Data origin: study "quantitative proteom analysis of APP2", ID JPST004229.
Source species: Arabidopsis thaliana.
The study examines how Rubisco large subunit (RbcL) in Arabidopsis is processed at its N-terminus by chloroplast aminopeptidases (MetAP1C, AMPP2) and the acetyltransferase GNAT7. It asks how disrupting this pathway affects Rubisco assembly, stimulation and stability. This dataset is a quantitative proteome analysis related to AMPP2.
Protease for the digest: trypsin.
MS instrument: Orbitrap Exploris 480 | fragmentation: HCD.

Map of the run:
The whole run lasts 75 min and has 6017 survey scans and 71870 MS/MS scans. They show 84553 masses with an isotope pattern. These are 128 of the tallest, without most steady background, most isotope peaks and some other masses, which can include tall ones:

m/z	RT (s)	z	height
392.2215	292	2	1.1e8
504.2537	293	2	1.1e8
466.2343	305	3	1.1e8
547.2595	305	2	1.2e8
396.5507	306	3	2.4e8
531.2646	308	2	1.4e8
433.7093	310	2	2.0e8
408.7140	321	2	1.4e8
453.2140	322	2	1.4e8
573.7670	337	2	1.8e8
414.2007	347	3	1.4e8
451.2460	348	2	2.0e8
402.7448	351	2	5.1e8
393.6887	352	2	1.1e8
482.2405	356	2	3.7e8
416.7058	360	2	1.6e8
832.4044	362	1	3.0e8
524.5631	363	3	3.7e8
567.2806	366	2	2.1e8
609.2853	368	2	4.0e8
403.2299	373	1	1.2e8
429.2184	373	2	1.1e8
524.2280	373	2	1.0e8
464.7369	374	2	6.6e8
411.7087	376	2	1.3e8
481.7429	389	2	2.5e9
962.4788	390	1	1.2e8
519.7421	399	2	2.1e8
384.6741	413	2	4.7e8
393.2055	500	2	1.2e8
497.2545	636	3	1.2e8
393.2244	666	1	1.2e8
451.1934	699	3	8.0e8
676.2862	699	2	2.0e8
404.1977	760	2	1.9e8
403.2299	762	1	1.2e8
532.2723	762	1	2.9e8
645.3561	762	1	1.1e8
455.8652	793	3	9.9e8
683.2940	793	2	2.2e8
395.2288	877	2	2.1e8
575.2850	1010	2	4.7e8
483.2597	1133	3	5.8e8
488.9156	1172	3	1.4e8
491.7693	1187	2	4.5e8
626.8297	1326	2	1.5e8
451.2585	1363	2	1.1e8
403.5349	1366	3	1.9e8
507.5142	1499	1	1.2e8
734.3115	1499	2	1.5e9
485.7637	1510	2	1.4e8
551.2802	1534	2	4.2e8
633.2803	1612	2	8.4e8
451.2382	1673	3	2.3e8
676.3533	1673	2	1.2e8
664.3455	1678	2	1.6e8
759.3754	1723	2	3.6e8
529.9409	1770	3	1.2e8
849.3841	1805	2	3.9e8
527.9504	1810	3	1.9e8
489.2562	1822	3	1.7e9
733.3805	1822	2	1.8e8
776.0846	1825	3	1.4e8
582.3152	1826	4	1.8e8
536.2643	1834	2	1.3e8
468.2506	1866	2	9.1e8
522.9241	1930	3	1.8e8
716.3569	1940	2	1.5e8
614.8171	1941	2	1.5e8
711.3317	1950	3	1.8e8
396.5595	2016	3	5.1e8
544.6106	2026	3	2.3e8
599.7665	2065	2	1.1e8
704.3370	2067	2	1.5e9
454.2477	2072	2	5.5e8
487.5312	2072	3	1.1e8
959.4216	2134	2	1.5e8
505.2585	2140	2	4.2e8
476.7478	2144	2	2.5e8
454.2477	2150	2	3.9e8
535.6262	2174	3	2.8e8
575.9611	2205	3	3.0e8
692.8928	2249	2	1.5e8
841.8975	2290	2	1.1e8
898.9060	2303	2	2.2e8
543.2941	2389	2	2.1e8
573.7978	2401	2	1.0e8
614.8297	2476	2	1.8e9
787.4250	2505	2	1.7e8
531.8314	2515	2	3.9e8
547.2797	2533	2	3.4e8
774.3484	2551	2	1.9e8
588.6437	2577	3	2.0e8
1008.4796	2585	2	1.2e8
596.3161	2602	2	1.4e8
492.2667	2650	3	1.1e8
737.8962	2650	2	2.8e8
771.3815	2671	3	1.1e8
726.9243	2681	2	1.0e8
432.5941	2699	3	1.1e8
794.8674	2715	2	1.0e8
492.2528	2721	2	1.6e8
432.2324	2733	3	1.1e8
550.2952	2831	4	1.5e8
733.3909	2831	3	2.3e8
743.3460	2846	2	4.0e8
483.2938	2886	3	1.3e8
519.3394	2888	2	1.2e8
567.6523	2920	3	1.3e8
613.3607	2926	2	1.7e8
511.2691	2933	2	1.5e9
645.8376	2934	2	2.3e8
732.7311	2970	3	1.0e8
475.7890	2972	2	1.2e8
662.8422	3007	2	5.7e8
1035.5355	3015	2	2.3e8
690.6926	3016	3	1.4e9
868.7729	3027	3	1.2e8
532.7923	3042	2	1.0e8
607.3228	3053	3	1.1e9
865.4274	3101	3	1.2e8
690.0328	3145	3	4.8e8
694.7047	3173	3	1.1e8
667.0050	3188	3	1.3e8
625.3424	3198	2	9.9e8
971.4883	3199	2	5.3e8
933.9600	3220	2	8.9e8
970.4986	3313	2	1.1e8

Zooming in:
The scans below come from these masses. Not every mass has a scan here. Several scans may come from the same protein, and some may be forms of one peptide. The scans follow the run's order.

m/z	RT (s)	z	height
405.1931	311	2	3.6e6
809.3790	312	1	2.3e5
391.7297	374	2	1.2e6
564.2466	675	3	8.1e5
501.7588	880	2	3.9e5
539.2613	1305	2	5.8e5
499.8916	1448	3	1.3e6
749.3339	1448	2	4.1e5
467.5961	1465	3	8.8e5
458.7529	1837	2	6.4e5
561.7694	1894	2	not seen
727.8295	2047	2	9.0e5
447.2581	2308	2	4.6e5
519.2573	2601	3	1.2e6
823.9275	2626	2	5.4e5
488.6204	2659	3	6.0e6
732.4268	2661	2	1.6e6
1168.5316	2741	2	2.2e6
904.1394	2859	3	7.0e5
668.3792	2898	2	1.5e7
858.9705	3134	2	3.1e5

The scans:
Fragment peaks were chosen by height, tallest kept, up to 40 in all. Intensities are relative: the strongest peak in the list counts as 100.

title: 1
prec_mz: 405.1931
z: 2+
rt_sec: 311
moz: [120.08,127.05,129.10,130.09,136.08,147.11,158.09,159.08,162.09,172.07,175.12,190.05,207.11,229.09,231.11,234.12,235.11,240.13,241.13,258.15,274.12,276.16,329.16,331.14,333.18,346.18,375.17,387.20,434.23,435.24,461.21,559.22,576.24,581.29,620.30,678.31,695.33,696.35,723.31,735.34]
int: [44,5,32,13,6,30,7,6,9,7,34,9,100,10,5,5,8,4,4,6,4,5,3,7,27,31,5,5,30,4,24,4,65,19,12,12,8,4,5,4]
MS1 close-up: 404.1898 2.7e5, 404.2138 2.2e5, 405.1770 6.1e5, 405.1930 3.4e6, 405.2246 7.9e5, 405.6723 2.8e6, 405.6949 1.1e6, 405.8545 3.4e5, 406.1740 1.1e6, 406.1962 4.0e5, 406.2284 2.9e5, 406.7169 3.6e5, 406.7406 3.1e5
Peptide matches: {"GGNFTGEK": 0.99}
Interpreted peaks:
y1 147.11
y2 276.16
y3 333.18
y4 434.23
y5 581.29
y6 695.33
b3 229.09
y1-H2O 129.10
y1-NH3 130.09
y2-H2O 258.15
y6-NH3 678.31
y7-NH3 735.34
imm. F 120.08

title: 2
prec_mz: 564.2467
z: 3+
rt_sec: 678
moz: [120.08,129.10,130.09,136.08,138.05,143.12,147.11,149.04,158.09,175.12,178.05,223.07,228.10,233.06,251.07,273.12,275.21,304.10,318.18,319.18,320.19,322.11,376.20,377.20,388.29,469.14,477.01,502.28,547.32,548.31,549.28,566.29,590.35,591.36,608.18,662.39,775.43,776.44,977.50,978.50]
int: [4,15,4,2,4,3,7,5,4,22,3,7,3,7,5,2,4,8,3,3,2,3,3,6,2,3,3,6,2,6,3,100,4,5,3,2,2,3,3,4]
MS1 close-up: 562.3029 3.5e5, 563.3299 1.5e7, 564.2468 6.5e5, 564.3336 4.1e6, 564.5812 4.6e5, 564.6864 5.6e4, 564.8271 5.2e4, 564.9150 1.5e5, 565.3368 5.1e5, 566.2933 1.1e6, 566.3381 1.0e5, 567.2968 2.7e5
Peptide matches: {"M(+31.99)SAM(+15.99)SSASDNASDLKK": 0.90}
Interpreted peaks:
y1 147.11
y2 275.21
y3 388.29
y5 590.35
y7 775.43
y9 977.50
b2 251.07
b3 322.11
b4 469.14
y1-H2O 129.10
y1-NH3 130.09
b2-H2O 233.06
b3-H2O 304.10
a2 223.07
internal NAS 273.12

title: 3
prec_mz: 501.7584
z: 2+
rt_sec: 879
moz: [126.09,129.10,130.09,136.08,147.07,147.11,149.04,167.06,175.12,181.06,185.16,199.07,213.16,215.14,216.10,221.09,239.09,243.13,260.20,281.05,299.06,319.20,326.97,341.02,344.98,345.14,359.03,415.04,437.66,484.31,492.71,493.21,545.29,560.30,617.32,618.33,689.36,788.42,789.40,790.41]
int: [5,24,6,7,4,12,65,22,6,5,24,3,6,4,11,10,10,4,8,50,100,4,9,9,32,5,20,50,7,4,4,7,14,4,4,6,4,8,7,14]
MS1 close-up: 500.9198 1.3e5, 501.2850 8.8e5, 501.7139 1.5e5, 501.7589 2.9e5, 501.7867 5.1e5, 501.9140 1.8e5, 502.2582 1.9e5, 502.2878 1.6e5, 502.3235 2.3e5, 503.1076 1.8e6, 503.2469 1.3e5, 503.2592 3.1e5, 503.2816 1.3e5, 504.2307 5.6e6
Peptide matches: {"SQEIPETAK": 0.90}
Interpreted peaks:
y1 147.11
y3 319.20
y5 545.29
b2 216.10
b3 345.14
y1-H2O 129.10
y1-NH3 130.09
b2-NH3 199.07

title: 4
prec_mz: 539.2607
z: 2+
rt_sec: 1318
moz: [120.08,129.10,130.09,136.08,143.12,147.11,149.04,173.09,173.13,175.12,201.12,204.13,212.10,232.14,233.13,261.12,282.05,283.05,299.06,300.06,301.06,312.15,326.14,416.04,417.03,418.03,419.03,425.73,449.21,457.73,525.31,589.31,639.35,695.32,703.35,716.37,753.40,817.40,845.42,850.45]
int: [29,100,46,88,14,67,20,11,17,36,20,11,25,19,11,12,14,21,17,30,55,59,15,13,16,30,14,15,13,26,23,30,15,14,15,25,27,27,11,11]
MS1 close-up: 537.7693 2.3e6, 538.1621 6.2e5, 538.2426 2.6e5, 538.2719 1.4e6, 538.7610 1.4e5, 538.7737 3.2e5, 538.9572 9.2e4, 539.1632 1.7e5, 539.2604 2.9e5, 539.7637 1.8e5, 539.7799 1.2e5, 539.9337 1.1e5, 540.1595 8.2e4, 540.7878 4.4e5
Peptide matches: {"YPNNPM(+15.99)LGR": 0.99}
Interpreted peaks:
y1 175.12
y2 232.14
y5 589.31
y6 703.35
y7 817.40
y8(2+) 457.73
b2 261.12
y5-CH4SO 525.31
y7-CH4SO 753.40
y8-CH4SO 850.45
y8-CH4SO(2+) 425.73
y8-NH3(2+) 449.21
a2 233.13
internal PNN 326.14
imm. Y 136.08

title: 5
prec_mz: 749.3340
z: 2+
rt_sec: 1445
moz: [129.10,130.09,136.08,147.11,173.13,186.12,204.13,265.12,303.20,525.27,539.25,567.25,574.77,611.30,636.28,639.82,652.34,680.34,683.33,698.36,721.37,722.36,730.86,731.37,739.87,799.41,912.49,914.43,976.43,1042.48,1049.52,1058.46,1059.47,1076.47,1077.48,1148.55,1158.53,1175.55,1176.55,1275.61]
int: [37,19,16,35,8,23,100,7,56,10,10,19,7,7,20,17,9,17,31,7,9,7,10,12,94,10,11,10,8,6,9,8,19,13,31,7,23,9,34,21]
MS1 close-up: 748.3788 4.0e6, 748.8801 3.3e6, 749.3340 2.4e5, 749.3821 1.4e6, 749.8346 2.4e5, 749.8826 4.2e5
Peptide matches: {"EYYQDTALDSHR": 0.90}
Interpreted peaks:
y6 698.36
y7 799.41
y8 914.43
y9 1042.48
y6-H2O 680.34
a2 265.12
imm. Y 136.08

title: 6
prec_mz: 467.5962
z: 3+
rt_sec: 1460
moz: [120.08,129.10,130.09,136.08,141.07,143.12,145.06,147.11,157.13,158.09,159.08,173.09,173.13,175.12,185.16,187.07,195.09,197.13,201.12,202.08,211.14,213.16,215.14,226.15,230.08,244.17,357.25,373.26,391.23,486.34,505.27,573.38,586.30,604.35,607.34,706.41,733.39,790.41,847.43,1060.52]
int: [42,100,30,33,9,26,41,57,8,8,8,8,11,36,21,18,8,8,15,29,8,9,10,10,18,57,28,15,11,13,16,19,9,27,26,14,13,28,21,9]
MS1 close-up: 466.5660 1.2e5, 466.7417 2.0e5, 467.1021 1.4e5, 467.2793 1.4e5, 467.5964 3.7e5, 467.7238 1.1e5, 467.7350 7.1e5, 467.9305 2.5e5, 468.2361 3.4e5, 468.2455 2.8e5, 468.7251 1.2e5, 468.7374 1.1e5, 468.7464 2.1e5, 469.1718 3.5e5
Peptide matches: {"IVKDDQESIVVR": 0.99}
Interpreted peaks:
y1 175.12
y3 373.26
y4 486.34
y5 573.38
y9 1060.52
b2 213.16
y1-NH3 158.09
y10-NH3(2+) 586.30
a2 185.16
Likely also present: SGGEVNFPK, 2+, precursor 467.73. Ions: b2 145.06, y1 147.11, b3 202.08, y2 244.17, y3 391.23, y4 505.27, y6 733.39, y7 790.41, y8 847.43

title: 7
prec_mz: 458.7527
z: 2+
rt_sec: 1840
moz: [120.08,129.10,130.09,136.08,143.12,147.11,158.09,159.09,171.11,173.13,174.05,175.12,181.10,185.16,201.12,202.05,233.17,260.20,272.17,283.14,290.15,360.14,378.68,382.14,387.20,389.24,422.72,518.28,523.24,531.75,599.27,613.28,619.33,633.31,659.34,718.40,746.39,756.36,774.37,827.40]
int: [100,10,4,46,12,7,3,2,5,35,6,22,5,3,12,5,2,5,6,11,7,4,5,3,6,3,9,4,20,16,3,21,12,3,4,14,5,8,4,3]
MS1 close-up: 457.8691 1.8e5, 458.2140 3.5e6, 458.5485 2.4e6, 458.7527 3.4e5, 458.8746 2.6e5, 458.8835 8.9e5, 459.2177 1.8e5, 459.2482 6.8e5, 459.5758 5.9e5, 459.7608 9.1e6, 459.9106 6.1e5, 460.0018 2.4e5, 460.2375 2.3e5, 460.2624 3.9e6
Peptide matches: {"AVLDELEK": 0.30, "AVIDELEK": 0.30, "AVLDEIEK": 0.30}
Interpreted peaks (first sequence):
y1 147.11
y3 389.24
y4 518.28
y5 633.31
y6 746.39
b2 171.11
y1-H2O 129.10
y1-NH3 130.09
a2 143.12

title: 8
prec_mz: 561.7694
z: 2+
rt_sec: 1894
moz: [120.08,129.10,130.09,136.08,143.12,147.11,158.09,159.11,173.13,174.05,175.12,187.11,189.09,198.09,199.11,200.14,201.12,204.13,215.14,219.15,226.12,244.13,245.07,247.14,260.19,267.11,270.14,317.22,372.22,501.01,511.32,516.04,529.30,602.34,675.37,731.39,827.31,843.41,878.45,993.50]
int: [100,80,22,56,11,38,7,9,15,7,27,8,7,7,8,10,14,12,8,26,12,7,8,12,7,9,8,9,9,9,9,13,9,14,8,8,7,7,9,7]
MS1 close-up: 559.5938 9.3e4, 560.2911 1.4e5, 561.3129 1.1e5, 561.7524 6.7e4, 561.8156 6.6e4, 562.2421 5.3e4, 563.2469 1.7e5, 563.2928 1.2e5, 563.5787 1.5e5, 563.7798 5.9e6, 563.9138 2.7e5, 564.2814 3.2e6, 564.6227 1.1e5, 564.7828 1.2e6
Peptide matches: {"EDFEAAAIEK": 0.98}
Interpreted peaks:
y1 147.11
y6 602.34
y7 731.39
y8 878.45
y9 993.50
b2 245.07
y1-H2O 129.10
y1-NH3 130.09
imm. F 120.08

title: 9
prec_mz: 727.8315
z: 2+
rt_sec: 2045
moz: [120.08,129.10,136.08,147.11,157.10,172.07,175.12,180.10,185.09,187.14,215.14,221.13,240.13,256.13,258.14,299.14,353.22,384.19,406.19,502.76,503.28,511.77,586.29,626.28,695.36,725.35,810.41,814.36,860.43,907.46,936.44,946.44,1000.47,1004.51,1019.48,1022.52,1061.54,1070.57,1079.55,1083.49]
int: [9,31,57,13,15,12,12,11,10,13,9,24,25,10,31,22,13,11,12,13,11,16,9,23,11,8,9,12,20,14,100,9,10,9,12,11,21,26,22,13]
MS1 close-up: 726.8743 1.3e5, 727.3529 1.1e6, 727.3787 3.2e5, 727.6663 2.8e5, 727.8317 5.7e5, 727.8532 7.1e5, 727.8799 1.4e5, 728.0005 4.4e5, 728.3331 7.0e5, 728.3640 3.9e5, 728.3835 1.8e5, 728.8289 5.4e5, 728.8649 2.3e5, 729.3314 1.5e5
Peptide matches: {"YYQSVIDEM(+15.99)YK": 0.90}
Interpreted peaks:
y1 147.11
y6 814.36
y8 1000.47
y1-H2O 129.10
a2 299.14
imm. Y 136.08
Likely also present: GVTLM(+15.99)PNVGYGSDK, 2+, precursor 727.35. Ions: b2 157.10, b3 258.14, y4 406.19, y6 626.28, y7 725.35, y9 936.44

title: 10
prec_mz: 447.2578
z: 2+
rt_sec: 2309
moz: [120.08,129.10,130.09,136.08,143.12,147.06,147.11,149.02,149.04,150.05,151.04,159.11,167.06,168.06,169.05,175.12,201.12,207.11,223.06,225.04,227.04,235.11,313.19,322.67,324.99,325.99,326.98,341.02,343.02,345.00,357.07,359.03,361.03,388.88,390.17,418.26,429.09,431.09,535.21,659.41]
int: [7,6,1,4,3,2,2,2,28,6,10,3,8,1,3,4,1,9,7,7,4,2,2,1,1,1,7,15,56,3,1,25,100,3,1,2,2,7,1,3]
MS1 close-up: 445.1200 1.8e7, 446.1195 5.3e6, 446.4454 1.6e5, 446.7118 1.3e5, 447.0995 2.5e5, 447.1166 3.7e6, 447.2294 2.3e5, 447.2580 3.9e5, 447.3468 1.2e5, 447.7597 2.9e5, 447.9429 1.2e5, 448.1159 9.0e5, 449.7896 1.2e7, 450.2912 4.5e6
Peptide matches: {"SFLQAISK": 0.90}
Interpreted peaks:
y1 147.11
y4 418.26
y6 659.41
b2 235.11
y1-H2O 129.10
y1-NH3 130.09
y4-NH3(2+) 201.12
a2 207.11
imm. F 120.08

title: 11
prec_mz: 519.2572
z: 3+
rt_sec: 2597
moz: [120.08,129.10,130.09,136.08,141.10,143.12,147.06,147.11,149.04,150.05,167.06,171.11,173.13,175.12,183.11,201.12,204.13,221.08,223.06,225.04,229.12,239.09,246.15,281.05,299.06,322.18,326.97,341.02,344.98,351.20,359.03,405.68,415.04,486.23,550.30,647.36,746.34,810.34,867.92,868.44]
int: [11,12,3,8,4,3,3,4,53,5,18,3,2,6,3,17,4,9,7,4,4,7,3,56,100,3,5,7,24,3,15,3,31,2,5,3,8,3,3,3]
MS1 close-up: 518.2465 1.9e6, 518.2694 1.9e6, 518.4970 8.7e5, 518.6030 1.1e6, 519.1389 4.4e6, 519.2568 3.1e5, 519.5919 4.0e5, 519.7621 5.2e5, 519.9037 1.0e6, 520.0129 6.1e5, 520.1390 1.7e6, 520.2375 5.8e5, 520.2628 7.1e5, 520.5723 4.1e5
Peptide matches: {"AIHLDPVPFDM(+15.99)ER": 0.90}
Interpreted peaks:
y1 175.12
y6 810.34
y6(2+) 405.68
b3 322.18
b5 550.30
b6 647.36
y6-CH4SO 746.34
imm. F 120.08

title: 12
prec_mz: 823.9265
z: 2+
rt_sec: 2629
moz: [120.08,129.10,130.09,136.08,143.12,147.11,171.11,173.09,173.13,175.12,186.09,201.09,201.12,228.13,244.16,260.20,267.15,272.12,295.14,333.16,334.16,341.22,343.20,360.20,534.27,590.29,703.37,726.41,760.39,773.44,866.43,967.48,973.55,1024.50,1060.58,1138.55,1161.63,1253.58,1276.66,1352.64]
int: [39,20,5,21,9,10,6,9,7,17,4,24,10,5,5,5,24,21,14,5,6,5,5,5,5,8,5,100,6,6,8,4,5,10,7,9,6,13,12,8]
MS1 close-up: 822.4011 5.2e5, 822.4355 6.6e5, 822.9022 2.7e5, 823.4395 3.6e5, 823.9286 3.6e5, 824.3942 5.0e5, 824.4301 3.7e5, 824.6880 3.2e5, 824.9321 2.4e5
Peptide matches: {"AEAVDTSTVEEAAILK": 0.99}
Interpreted peaks:
y1 147.11
y2 260.20
y7 773.44
y9 973.55
y10 1060.58
y11 1161.63
y12 1276.66
b2 201.09
b3 272.12
y1-H2O 129.10
y1-NH3 130.09
a2 173.09

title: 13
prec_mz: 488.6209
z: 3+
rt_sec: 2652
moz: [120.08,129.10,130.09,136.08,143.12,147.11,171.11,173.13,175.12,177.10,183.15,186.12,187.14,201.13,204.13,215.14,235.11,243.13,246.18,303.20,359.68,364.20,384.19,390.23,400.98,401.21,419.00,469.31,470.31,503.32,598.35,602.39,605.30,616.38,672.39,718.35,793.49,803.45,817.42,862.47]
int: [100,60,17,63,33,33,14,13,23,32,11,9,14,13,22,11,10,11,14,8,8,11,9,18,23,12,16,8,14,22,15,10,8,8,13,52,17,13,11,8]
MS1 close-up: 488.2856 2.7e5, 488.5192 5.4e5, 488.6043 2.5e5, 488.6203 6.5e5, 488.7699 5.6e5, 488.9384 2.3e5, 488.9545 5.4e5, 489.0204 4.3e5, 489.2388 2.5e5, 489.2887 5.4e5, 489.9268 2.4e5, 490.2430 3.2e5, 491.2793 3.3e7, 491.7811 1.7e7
Peptide matches: {"KGLGLEYTVISVGK": 0.99}
Interpreted peaks:
y1 147.11
y2 204.13
y3 303.20
y4 390.23
y5 503.32
y6 602.39
b2 186.12
b5 469.31
b6 598.35
b8 862.47
y1-H2O 129.10
y1-NH3 130.09
imm. Y 136.08

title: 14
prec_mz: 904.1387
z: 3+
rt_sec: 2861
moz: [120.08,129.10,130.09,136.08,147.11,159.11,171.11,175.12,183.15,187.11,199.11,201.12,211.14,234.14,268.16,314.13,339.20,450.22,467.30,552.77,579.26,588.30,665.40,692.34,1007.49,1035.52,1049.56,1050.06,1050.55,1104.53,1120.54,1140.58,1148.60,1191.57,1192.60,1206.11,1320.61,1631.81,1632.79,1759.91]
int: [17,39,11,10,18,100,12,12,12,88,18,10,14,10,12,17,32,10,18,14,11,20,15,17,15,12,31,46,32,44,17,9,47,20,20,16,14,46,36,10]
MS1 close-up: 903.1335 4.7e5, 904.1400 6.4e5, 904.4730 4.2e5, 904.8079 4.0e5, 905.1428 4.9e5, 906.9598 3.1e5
Peptide matches: {"SVIDPTPLQKPTLESPSEVLEESSK": 0.99}
Interpreted peaks:
y1 147.11
y2 234.14
y4 450.22
y5 579.26
y6 692.34
y9 1007.49
y10 1104.53
y10(2+) 552.77
y11 1191.57
y12 1320.61
y15 1631.81
y16 1759.91
y19(2+) 1049.56
y21(2+) 1148.60
y22(2+) 1206.11
b2 187.11
y1-H2O 129.10
y1-NH3 130.09
a2 159.11
internal PT-CO 171.11
internal PL-CO 183.15
internal PT 199.11
internal PL 211.14
internal DPT 314.13
internal PLQ 339.20
internal PLQK 467.30
internal PTPLQK 665.40
y19(2+) iso1 1050.06

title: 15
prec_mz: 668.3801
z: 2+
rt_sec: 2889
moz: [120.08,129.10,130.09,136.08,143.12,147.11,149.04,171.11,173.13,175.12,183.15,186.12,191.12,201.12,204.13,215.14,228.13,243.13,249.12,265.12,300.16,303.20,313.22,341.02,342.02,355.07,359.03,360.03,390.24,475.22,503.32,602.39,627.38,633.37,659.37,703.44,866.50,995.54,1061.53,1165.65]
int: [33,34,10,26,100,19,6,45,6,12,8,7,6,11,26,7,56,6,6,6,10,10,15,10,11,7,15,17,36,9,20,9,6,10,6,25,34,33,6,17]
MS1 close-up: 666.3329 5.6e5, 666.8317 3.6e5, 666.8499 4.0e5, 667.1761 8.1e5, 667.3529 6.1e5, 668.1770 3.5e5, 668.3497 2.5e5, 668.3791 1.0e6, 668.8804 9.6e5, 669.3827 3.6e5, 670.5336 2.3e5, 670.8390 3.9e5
Against scan 13, this peptide measures about 128.10 Da lighter. The peaks in common include that scan's y1, y2, y3, y4, y5 and y6.
Peptide matches: {"GLGLEYTVISVGK": 0.99}
Interpreted peaks:
y1 147.11
y2 204.13
y3 303.20
y4 390.24
y5 503.32
y6 602.39
y7 703.44
y8 866.50
y9 995.54
y11 1165.65
b2 171.11
b3 228.13
y1-H2O 129.10
y1-NH3 130.09
y2-H2O 186.12
a2 143.12
precursor-H2O(2+) 659.37
internal TV-CO 173.13
internal TV 201.12
internal LE-CO 215.14
internal LE 243.13
internal YT 265.12
internal GLE 300.16
imm. Y 136.08

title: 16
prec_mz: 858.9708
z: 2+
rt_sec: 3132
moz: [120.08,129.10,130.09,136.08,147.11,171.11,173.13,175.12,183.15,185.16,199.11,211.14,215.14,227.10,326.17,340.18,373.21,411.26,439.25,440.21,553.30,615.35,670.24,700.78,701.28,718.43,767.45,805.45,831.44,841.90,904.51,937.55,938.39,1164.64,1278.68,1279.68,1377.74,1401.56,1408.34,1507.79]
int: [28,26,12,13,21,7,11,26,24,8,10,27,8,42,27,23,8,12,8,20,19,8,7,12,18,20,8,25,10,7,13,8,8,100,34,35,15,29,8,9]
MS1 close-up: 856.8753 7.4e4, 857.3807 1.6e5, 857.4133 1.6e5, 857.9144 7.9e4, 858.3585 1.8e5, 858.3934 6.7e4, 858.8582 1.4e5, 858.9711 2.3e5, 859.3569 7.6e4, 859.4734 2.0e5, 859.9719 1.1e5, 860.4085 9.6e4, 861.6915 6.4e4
Peptide matches: {"LPEVNPYVSPSLFVR": 0.99}
Interpreted peaks:
y1 175.12
y6 718.43
y7 805.45
y8 904.51
y10 1164.64
y11 1278.68
y12 1377.74
b2 211.14
b3 340.18
b4 439.25
b5 553.30
a2 183.15
a4 411.26
internal PE-CO 199.11
internal PE 227.10
internal PEV 326.17
internal PEVN 440.21
imm. F 120.08
imm. Y 136.08
y11 iso1 1279.68

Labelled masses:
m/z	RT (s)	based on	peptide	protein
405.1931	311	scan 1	GGNFTGEK	TIF3H1
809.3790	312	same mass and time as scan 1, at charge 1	GGNFTGEK	TIF3H1
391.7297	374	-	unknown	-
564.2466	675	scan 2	M(+31.99)SAM(+15.99)SSASDNASDLKK	ATPC1
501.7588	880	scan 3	SQEIPETAK	Similarity to heat shock protein (Q9FND5)
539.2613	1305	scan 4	YPNNPM(+15.99)LGR	LACS4
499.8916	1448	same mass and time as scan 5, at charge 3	EYYQDTALDSHR	RCCR
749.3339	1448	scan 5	EYYQDTALDSHR	RCCR
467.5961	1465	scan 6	IVKDDQESIVVR	Similarity to heat shock protein (Q9FND5)
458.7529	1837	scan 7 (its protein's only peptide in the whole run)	AVLDELEK (I or L uncertain)	KCS11 (or a close relative) (rests on one peptide)
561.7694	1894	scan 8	EDFEAAAIEK	Similarity to heat shock protein (Q9FND5)
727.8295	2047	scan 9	YYQSVIDEM(+15.99)YK	LACS4
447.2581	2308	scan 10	SFLQAISK	TIF3H1
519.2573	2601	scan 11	AIHLDPVPFDM(+15.99)ER	LACS4
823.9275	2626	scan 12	AEAVDTSTVEEAAILK	Similarity to heat shock protein (Q9FND5)
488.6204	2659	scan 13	KGLGLEYTVISVGK	ATPC1
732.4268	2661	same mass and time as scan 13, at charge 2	KGLGLEYTVISVGK	ATPC1
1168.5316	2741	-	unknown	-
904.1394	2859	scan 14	SVIDPTPLQKPTLESPSEVLEESSK	Similarity to heat shock protein (Q9FND5)
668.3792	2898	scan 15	GLGLEYTVISVGK	ATPC1
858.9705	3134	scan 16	LPEVNPYVSPSLFVR	RCCR

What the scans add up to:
- Scans 1 and 10: 2 peptides of Eukaryotic translation initiation factor 3 subunit H (TIF3H1, Q9C5Z2). These scans cover residues 7-14 and 164-171 of its 337 residues.
- Scans 2, 13 and 15: 3 peptides of ATP synthase gamma chain 1, chloroplastic (ATPC1, Q01908). These scans cover residues 158-171 and 329-344 of its 373 residues.
- Scans 3, 6, 8, 12 and 14: 5 peptides of Similarity to heat shock protein (Q9FND5). These scans cover residues 98-109, 930-954, 1348-1363, 2043-2051 and 2602-2611 of its 2910 residues.
- Scans 4, 9 and 11: 3 peptides of Long chain acyl-CoA synthetase 4 (LACS4, Q9T0A0). These scans cover residues 58-66, 617-629 and 646-656 of its 666 residues.
- Scans 5 and 16: 2 peptides of Red chlorophyll catabolite reductase, chloroplastic (RCCR, Q8LDU4). These scans cover residues 184-195 and 201-215 of its 319 residues.